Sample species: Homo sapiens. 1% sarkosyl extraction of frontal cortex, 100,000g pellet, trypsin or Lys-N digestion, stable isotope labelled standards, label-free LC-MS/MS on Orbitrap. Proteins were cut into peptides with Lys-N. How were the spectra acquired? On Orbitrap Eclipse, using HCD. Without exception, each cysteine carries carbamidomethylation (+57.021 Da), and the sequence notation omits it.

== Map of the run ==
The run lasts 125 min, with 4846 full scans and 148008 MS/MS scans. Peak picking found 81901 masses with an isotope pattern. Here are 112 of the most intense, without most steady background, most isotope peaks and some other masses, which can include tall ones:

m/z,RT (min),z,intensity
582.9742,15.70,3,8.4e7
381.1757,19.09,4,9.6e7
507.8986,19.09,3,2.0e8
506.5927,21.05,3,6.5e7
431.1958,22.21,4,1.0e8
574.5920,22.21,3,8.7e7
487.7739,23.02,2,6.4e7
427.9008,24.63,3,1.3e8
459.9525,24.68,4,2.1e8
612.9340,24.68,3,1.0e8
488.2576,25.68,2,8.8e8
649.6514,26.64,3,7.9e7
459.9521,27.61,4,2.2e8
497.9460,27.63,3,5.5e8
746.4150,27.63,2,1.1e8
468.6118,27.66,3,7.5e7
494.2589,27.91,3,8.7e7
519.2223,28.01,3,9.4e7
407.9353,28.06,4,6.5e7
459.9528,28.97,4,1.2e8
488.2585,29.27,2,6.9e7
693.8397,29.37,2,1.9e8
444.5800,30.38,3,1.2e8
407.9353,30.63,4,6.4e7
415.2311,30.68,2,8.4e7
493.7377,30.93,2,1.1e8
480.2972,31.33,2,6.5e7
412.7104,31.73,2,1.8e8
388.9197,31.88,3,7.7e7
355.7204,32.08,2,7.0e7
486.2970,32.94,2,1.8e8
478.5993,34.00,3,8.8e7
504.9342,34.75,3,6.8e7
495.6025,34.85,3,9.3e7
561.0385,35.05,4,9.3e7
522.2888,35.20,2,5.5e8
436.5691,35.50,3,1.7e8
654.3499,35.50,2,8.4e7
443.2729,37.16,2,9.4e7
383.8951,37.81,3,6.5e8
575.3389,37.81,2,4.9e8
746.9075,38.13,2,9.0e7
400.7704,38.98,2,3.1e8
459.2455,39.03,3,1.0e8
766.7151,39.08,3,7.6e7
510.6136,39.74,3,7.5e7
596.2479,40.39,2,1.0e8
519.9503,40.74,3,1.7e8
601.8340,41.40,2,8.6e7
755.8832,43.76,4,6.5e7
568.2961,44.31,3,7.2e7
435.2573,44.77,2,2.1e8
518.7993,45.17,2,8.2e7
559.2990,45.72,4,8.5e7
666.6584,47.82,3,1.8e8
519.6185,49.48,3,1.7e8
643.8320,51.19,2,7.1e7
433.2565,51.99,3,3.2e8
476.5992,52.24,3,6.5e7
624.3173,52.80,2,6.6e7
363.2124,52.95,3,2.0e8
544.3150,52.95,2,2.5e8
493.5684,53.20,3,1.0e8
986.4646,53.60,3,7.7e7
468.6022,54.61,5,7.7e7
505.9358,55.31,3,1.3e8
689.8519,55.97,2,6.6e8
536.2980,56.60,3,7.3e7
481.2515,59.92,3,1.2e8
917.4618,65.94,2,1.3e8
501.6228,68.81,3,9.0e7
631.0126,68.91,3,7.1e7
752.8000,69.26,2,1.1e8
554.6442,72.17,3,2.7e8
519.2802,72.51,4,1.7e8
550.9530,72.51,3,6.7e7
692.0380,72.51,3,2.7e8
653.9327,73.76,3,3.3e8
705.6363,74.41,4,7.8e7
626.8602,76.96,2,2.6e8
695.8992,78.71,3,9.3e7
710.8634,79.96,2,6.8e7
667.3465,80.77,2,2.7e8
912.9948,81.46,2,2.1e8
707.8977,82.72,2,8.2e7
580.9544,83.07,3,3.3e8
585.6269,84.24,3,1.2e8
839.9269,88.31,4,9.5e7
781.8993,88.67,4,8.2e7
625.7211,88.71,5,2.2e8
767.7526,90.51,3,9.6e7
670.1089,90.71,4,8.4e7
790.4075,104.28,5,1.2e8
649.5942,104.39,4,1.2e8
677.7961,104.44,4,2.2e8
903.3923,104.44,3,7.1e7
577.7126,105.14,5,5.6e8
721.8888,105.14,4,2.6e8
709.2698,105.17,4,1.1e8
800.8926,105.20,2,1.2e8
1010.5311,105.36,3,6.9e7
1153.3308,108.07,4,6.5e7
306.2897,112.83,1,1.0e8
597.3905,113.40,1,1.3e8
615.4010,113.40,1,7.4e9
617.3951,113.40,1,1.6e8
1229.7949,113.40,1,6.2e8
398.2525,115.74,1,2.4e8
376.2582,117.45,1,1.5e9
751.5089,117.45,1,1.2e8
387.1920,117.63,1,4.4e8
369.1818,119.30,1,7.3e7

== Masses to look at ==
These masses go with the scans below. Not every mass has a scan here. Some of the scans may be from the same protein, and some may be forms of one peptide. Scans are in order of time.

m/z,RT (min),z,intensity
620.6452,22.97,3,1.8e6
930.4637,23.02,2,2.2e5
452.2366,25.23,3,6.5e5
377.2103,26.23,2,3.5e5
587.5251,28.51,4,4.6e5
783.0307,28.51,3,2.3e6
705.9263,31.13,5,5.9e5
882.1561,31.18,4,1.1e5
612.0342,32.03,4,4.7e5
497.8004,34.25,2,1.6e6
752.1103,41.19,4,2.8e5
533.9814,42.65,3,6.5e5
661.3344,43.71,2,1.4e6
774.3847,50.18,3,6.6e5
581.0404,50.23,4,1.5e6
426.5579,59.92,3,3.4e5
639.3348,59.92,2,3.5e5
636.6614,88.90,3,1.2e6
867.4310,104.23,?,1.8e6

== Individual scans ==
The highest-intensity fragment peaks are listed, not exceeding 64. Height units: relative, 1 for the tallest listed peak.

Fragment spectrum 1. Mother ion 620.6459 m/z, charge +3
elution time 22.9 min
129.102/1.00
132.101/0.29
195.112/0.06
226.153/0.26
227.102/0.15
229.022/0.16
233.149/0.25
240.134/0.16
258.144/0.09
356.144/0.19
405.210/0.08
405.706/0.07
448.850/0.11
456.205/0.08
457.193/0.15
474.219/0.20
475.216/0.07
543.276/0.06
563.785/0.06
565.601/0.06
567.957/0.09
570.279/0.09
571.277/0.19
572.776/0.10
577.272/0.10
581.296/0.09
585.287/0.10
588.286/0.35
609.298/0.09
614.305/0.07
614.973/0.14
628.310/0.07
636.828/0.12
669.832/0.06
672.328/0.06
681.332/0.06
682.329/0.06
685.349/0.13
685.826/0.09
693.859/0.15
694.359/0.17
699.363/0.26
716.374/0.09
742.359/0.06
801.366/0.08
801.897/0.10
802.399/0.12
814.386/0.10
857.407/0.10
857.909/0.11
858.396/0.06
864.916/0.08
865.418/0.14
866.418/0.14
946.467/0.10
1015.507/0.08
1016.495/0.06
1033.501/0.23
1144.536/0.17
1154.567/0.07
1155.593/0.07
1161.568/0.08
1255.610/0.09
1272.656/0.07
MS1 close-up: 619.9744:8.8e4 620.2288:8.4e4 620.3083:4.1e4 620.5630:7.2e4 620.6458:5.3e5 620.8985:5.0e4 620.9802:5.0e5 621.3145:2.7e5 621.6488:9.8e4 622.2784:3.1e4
Possible peptides: {"KESEPKQSTEKPEETL": 0.99}
From: A-kinase anchor protein 12 (AKAP12, Q02952)
Fragment annotation: y(1) at 132.10, y(2) at 233.15, y(5) at 588.29, y(6) at 716.37, y(8) at 946.47, y(9) at 1033.50, y(10) at 1161.57, y(12)++ at 693.86, y(14)++ at 801.90, y(15)++ at 866.42, b(2) at 258.14, b(4) at 474.22, b(5) at 571.28, b(6) at 699.36, b(9) at 1015.51, b(10) at 1144.54, b(10)++ at 572.78, b(11) at 1272.66, b(11)++ at 636.83, b(12)++ at 685.35, b(14)++ at 814.39, b(15)++ at 864.92, y(5)-H2O at 570.28, y(15)-H2O++ at 857.41, y(15)-NH3++ at 857.91, b(2)-H2O at 240.13, b(4)-H2O at 456.21, b(4)-NH3 at 457.19, b(6)-NH3 at 682.33, b(7)-H2O++ at 405.21, b(7)-NH3++ at 405.71, b(11)-NH3 at 1255.61, b(11)-NH3++ at 628.31, a(5) at 543.28, precursor-NH3+++ at 614.97, internal-PK at 226.15, internal-EP at 227.10, internal-PEE at 356.14, y(12)++ isotope at 694.36, y(14)++ isotope at 802.40, b(15)++ isotope at 865.42

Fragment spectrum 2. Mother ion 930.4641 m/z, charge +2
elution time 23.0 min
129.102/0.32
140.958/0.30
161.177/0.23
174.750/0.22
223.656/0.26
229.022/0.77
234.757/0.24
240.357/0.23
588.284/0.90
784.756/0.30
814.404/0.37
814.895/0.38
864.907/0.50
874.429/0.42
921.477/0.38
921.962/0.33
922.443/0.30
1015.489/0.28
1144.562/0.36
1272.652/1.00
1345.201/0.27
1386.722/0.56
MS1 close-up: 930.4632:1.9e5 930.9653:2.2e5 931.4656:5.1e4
The same neutral mass as scan 1, in a different charge state and at about the same time. Recurring here: that scan's b(9), b(11), b(14)++, b(15)++ and y(5).
Possible peptides: {"KESEPKQSTEKPEETL": 0.90}
From: A-kinase anchor protein 12 (AKAP12, Q02952)
Fragment annotation: y(5) at 588.28, y(12) at 1386.72, b(9) at 1015.49, b(10) at 1144.56, b(11) at 1272.65, b(14)++ at 814.40, b(15)++ at 864.91, precursor-H2O++ at 921.48, precursor-NH3++ at 921.96

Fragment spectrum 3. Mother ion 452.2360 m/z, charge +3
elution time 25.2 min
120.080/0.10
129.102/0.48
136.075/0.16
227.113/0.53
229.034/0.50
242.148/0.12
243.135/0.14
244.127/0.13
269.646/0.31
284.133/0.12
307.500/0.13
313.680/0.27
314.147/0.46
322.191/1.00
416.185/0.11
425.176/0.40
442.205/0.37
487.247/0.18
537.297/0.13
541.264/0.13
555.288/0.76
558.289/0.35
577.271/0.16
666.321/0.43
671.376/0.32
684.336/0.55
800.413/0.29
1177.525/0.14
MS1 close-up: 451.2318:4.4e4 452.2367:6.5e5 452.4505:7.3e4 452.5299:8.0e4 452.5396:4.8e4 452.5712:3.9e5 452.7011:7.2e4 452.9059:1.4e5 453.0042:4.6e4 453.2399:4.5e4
Possible peptides: {"KKDDALELQSHA": 0.99}
From: A-kinase anchor protein 12 (AKAP12, Q02952)
Fragment annotation: y(2) at 227.11, y(3) at 314.15, y(4) at 442.21, y(5) at 555.29, y(6) at 684.34, b(2)++ at 129.10, b(4) at 487.25, b(4)++ at 244.13, b(5) at 558.29, b(6) at 671.38, b(7) at 800.41, y(4)-NH3 at 425.18, y(6)-H2O at 666.32, b(5)-NH3 at 541.26, internal-LQ at 242.15, internal-LE at 243.14

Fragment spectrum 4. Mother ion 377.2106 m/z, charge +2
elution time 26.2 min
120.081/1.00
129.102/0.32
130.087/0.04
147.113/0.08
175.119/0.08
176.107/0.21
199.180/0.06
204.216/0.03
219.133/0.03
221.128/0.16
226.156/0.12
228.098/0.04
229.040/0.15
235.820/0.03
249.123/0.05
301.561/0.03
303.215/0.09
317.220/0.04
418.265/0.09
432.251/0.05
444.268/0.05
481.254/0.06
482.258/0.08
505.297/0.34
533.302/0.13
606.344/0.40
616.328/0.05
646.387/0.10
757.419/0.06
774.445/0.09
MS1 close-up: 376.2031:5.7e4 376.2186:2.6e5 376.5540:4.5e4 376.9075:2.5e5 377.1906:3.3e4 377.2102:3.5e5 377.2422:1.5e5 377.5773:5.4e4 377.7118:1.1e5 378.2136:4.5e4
Possible peptides: {"FTSTGLK": 0.98}
From: A-kinase anchor protein 12 (AKAP12, Q02952)
Fragment annotation: y(1) at 147.11, y(3) at 317.22, y(4) at 418.27, y(5) at 505.30, y(6) at 606.34, b(2) at 249.12, y(1)-H2O at 129.10, y(1)-NH3 at 130.09, a(2) at 221.13, immonium F at 120.08

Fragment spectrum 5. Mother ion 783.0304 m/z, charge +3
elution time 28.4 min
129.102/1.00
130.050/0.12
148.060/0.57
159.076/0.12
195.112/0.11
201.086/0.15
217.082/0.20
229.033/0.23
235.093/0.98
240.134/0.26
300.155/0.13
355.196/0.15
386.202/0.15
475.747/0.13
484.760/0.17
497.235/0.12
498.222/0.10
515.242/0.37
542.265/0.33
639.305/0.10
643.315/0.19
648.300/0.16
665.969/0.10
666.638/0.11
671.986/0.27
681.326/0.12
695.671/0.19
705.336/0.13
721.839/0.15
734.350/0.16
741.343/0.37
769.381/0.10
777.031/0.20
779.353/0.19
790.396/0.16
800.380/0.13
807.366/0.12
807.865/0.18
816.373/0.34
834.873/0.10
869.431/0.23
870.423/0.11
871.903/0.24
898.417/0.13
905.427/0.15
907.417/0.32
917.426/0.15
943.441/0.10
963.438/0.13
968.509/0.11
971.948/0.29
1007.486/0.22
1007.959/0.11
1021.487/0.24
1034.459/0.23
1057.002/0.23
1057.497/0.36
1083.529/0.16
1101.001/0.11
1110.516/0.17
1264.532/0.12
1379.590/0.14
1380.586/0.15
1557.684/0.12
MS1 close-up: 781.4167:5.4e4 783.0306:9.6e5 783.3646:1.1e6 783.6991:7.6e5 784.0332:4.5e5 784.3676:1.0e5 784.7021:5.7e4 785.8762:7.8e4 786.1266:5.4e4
Possible peptides: {"KEQEPEKVDTEEDGKAEVASE": 0.99}
From: A-kinase anchor protein 12 (AKAP12, Q02952)
Fragment annotation: y(1) at 148.06, y(2) at 235.09, y(8) at 790.40, y(9) at 905.43, y(10) at 1034.46, y(12) at 1264.53, y(13) at 1379.59, b(3) at 386.20, b(4) at 515.24, b(6) at 741.34, b(7) at 869.43, b(8) at 968.51, b(8)++ at 484.76, b(9) at 1083.53, b(9)++ at 542.27, b(12)++ at 721.84, b(13) at 1557.68, b(13)++ at 779.35, b(14)++ at 807.87, b(15)++ at 871.90, b(16)++ at 907.42, b(17)++ at 971.95, b(18)++ at 1021.49, b(19)++ at 1057.00, y(1)-H2O at 130.05, y(2)-H2O at 217.08, y(20)-H2O++ at 1101.00, b(2)-H2O at 240.13, b(4)-H2O at 497.24, b(4)-NH3 at 498.22, b(8)-H2O++ at 475.75, b(11)-H2O++ at 648.30, b(16)-H2O++ at 898.42, b(17)-NH3++ at 963.44, precursor-H2O+++ at 777.03, internal-AS at 159.08, internal-AE at 201.09, internal-AEV at 300.16, internal-PEK at 355.20, b(19)++ isotope at 1057.50, y(13) isotope at 1380.59

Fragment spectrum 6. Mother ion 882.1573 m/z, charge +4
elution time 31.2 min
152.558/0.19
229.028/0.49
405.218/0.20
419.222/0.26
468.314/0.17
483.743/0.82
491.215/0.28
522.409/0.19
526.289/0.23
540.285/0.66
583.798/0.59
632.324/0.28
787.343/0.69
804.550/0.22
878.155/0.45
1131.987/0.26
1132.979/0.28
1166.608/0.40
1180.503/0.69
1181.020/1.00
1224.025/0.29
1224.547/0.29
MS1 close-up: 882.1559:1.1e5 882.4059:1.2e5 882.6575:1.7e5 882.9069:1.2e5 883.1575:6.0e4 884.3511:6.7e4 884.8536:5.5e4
Possible peptides: {"KREQSHAEISPPAESGQAVEECKEEGEEKQE": 0.60}
From: A-kinase anchor protein 12 (AKAP12, Q02952), if the peptide is right
Fragment annotation: y(20)++ at 1131.99, y(21)++ at 1180.50, y(21)+++ at 787.34, y(22)++ at 1224.03, b(7)++ at 419.22, b(8)++ at 483.74, b(9)++ at 540.29, b(10) at 1166.61, b(10)++ at 583.80, b(11)++ at 632.32

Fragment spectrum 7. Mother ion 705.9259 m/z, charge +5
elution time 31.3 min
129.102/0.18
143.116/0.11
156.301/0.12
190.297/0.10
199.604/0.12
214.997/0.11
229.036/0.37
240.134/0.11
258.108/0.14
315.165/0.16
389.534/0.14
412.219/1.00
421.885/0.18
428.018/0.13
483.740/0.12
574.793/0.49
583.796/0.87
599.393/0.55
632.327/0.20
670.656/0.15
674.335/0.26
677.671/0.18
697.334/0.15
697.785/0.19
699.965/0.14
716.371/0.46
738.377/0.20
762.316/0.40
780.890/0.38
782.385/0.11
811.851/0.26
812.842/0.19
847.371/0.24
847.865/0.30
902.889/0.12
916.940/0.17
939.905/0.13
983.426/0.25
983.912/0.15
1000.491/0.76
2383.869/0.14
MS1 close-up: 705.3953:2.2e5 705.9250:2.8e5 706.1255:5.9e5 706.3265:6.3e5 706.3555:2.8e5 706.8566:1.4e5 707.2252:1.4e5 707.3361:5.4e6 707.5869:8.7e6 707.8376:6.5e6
Possible peptides: {"KREQSHAEISPPAESGQAVEECKEEGEEKQE": 0.90}
From: A-kinase anchor protein 12 (AKAP12, Q02952)
Fragment annotation: y(11)++ at 697.79, y(12)++ at 762.32, y(13)++ at 811.85, y(14)++ at 847.37, y(16)++ at 939.91, y(17)++ at 983.43, b(8)++ at 483.74, b(10)++ at 583.80, b(10)+++ at 389.53, b(11)++ at 632.33, b(11)+++ at 421.89, b(13)++ at 716.37, b(14)++ at 780.89, b(17)++ at 916.94, y(2)-H2O at 258.11, y(15)-NH3++ at 902.89, b(10)-H2O++ at 574.79, y(14)++ isotope at 847.87
Probably co-isolated: KELSSEPQTPPAQ [z=2] - y(3) at 315.17, y(4) at 412.22, b(6) at 674.34, y(7) at 738.38, b(9) at 1000.49

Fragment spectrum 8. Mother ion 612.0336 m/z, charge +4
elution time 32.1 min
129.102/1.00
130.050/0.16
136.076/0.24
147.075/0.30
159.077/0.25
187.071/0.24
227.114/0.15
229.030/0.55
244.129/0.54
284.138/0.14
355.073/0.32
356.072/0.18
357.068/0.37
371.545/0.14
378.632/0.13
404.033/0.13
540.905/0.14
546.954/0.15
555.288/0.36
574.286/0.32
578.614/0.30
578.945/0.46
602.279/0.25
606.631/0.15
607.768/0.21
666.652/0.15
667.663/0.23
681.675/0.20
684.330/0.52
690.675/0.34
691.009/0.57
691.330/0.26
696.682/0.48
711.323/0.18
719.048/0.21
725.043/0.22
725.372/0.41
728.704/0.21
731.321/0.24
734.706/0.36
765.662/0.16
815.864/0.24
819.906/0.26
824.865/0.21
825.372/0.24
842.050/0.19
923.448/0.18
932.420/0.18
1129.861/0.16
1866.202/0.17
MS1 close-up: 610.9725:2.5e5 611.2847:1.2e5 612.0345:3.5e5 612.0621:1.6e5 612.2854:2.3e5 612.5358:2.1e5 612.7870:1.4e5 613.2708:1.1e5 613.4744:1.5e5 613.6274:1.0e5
Relative to scan 3, the neutral mass is about 1090.42 Da heavier. The peaks in common include scan 3's y(2), y(5) and y(6).
Possible peptides: {"KGEGTEEAECKKDDALELQSHA": 0.90}
From: A-kinase anchor protein 12 (AKAP12, Q02952)
Fragment annotation: y(2) at 227.11, y(5) at 555.29, y(6) at 684.33, b(6) at 602.28, b(7) at 731.32, b(15)++ at 824.87, b(15)-H2O++ at 815.86, a(6) at 574.29, b(15)++ isotope at 825.37

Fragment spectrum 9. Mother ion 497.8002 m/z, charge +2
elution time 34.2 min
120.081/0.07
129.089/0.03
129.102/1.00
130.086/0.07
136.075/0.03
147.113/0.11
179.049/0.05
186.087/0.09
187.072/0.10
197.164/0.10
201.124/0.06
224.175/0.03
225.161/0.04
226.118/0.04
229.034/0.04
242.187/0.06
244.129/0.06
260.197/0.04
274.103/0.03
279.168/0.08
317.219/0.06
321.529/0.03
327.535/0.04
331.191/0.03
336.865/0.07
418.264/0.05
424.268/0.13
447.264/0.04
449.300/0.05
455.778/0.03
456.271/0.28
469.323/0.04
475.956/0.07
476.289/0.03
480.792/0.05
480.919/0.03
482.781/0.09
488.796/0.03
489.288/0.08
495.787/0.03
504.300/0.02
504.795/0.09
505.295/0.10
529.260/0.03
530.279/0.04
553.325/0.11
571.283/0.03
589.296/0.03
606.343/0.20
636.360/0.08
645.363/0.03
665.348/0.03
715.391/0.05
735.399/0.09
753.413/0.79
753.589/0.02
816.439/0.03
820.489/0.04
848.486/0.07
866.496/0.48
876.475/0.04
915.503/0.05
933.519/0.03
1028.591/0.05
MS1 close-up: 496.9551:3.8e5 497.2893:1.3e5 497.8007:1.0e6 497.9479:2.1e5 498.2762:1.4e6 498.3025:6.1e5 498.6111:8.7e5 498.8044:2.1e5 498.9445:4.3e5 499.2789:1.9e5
Relative to scan 4, this peptide measures about 241.18 Da heavier. Shared peaks include that scan's y(1), y(3), y(4), y(5) and y(6).
Possible peptides: {"KLFTSTGLK": 0.99}
From: A-kinase anchor protein 12 (AKAP12, Q02952)
Fragment annotation: y(1) at 147.11, y(2) at 260.20, y(3) at 317.22, y(4) at 418.26, y(5) at 505.30, y(6) at 606.34, y(7) at 753.41, y(8) at 866.50, b(2) at 242.19, b(7) at 735.40, b(8) at 848.49, y(1)-H2O at 129.10, y(1)-NH3 at 130.09, y(4)-NH3++ at 201.12, b(2)-H2O at 224.18, b(2)-NH3 at 225.16, a(8) at 820.49, precursor-H2O++ at 488.80, precursor-NH3++ at 489.29, immonium F at 120.08

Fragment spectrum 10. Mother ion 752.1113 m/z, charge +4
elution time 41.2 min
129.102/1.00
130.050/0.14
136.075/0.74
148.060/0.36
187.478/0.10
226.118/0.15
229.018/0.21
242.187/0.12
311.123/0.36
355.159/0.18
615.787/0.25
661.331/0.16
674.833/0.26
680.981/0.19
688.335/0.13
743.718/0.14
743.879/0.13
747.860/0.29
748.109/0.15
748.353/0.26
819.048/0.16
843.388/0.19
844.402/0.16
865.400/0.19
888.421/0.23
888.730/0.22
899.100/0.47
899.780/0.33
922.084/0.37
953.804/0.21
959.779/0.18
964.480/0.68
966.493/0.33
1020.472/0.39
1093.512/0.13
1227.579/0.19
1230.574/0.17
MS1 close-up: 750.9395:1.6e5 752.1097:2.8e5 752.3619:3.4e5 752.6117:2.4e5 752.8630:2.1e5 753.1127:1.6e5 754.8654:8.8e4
Possible peptides: {"KLTASEQAHPQEPAESAHEPRLSAEYE": 0.90}
From: A-kinase anchor protein 12 (AKAP12, Q02952)
Fragment annotation: y(1) at 148.06, y(2) at 311.12, y(8) at 964.48, y(9) at 1093.51, y(10) at 1230.57, y(10)++ at 615.79, y(15)++ at 843.39, y(18)++ at 1020.47, y(25)+++ at 922.08, y(26)+++ at 959.78, b(2) at 242.19, b(9) at 966.49, b(17)++ at 888.42, b(25)+++ at 899.10, y(1)-H2O at 130.05, b(16)-NH3++ at 844.40, precursor-NH3++++ at 747.86, internal-PQ at 226.12, internal-PQE at 355.16, immonium Y at 136.08, precursor-NH3++++ isotope at 748.11, precursor-NH3++++ 2nd isotope at 748.35

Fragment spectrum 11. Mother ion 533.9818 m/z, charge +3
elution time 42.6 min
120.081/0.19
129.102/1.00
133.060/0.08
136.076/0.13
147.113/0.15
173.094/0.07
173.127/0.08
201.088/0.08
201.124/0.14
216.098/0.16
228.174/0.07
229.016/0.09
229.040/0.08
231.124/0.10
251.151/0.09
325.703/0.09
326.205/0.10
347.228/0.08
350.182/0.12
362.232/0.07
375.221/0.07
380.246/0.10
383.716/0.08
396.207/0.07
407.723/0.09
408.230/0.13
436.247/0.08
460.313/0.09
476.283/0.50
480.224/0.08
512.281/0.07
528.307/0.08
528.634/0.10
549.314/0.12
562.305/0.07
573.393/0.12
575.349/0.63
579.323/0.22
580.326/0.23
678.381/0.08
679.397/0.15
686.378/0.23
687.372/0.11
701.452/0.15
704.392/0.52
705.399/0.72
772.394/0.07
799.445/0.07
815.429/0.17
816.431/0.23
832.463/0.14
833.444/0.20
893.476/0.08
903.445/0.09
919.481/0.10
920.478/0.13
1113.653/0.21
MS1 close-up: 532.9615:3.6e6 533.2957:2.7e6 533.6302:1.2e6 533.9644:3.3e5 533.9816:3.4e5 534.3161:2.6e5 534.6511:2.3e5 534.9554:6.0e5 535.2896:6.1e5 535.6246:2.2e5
Possible peptides: {"KTEKPDTVQLLTVK": 0.90}
From: A-kinase anchor protein 12 (AKAP12, Q02952)
Fragment annotation: y(1) at 147.11, y(3) at 347.23, y(4) at 460.31, y(5) at 573.39, y(6) at 701.45, y(10) at 1113.65, b(6)++ at 350.18, y(1)-H2O at 129.10, b(10)-NH3++ at 562.31, precursor-NH3+++ at 528.31
Probably co-isolated: KHIAEVSQEVTRSL [z=3] - y(4) at 476.28, y(5) at 575.35, b(5) at 579.32, y(6) at 704.39, b(8) at 893.48, y(8) at 919.48

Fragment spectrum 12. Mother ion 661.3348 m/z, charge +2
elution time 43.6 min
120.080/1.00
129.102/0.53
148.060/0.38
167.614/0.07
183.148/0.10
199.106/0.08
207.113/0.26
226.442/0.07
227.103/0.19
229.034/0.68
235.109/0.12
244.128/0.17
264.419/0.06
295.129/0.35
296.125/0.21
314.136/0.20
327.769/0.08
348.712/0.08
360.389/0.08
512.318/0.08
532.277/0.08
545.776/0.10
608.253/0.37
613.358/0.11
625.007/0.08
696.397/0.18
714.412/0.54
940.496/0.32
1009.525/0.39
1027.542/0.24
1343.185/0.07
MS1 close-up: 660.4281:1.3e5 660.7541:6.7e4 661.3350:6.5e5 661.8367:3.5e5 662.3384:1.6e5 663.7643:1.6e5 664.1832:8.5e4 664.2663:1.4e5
Possible peptides: {"KVVGQTTPESFE": 0.99}
From: A-kinase anchor protein 12 (AKAP12, Q02952)
Fragment annotation: y(1) at 148.06, y(2) at 295.13, y(5) at 608.25, b(5) at 512.32, b(6) at 613.36, b(7) at 714.41, b(9) at 940.50, b(10) at 1027.54, b(7)-H2O at 696.40, b(10)-H2O at 1009.53, internal-TP at 199.11, internal-PE at 227.10, internal-PES-H2O at 296.13, internal-PES at 314.14, immonium F at 120.08

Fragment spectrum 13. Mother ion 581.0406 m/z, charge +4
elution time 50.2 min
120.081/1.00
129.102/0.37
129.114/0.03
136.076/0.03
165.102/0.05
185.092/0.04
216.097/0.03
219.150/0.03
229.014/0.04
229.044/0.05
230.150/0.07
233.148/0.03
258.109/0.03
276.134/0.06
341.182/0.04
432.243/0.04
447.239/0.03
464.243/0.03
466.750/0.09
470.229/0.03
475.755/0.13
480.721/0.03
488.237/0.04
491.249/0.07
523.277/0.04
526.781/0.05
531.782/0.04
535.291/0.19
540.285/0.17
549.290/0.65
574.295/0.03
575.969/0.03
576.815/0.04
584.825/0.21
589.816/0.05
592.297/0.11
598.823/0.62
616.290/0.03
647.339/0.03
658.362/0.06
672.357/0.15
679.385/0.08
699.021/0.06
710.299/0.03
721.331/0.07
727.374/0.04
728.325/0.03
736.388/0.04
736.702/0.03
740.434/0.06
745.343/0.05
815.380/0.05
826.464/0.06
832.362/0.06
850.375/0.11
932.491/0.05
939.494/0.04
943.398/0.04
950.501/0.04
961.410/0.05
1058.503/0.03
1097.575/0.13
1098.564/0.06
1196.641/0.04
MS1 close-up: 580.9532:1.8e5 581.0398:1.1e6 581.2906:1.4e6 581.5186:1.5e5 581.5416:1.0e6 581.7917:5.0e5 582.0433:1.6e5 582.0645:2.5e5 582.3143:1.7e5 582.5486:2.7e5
Possible peptides: {"KERPPAPSSFVFQEETKEQS": 0.99}
From: A-kinase anchor protein 12 (AKAP12, Q02952)
Fragment annotation: y(4) at 491.25, y(5) at 592.30, y(6) at 721.33, y(7) at 850.38, b(6) at 679.39, b(8)++ at 432.24, b(9) at 950.50, b(9)++ at 475.76, b(10) at 1097.58, b(10)++ at 549.29, b(11) at 1196.64, b(11)++ at 598.82, b(12)++ at 672.36, b(13)++ at 736.39, y(2)-H2O at 216.10, y(7)-H2O at 832.36, y(8)-NH3 at 961.41, y(8)-H2O++ at 480.72, b(9)-H2O at 932.49, b(9)-H2O++ at 466.75, b(10)-H2O++ at 540.29, b(11)-H2O++ at 589.82, b(13)-H2O++ at 727.37, a(2) at 230.15, internal-PS at 185.09, internal-QE at 258.11, internal-FQ at 276.13, internal-EETK at 488.24, immonium F at 120.08, immonium R at 129.11

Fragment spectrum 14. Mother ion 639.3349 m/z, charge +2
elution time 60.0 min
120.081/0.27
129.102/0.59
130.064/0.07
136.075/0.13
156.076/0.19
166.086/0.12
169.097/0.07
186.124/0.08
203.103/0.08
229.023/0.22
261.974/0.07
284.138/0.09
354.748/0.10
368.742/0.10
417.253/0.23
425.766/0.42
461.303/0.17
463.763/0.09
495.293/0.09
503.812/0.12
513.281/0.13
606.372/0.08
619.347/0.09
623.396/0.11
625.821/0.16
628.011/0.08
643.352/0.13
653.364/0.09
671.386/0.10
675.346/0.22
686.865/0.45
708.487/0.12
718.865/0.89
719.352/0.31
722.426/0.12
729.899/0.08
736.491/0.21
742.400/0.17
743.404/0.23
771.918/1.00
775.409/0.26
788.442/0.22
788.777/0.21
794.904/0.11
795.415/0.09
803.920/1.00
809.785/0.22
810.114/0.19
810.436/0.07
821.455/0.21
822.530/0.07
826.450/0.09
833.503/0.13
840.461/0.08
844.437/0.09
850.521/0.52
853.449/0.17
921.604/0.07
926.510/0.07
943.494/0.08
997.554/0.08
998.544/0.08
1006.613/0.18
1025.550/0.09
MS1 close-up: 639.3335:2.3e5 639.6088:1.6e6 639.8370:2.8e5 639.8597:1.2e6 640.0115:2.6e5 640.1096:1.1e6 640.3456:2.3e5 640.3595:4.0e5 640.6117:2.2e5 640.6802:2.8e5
Possible peptides: {"KREGVTPWASF": 0.90}
From: A-kinase anchor protein 12 (AKAP12, Q02952)
Fragment annotation: y(1) at 166.09, b(6) at 671.39, b(9) at 1025.55, b(9)++ at 513.28, b(6)-H2O at 653.36, a(9) at 997.55, immonium F at 120.08

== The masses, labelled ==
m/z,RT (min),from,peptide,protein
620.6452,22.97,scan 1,KESEPKQSTEKPEETL,AKAP12
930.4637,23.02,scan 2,KESEPKQSTEKPEETL,AKAP12
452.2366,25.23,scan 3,KKDDALELQSHA,AKAP12
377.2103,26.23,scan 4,FTSTGLK,AKAP12
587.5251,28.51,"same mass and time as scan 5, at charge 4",KEQEPEKVDTEEDGKAEVASE,AKAP12
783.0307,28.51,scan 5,KEQEPEKVDTEEDGKAEVASE,AKAP12
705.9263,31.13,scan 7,KREQSHAEISPPAESGQAVEECKEEGEEKQE,AKAP12
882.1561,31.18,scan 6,KREQSHAEISPPAESGQAVEECKEEGEEKQE (uncertain),"AKAP12, if the peptide is right"
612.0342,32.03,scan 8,KGEGTEEAECKKDDALELQSHA,AKAP12
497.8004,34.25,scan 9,KLFTSTGLK,AKAP12
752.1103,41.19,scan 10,KLTASEQAHPQEPAESAHEPRLSAEYE,AKAP12
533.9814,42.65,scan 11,KTEKPDTVQLLTVK,AKAP12
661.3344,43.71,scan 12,KVVGQTTPESFE,AKAP12
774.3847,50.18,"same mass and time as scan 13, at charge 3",KERPPAPSSFVFQEETKEQS,AKAP12
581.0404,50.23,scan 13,KERPPAPSSFVFQEETKEQS,AKAP12
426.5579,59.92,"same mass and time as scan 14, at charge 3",KREGVTPWASF,AKAP12
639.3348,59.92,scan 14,KREGVTPWASF,AKAP12
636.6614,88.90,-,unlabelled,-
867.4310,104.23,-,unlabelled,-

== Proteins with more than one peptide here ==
- Scans 1, 2, 3, 4, 5, 7, 8, 9, 10, 11, 12, 13 and 14: 12 peptides of A-kinase anchor protein 12 (AKAP12, Q02952). These scans cover residues 189-202, 228-274, 328-375, 518-526, 603-613, 1110-1121, 1218-1237 and 1305-1326 of its 1782 residues. Scan 6 may belong here too.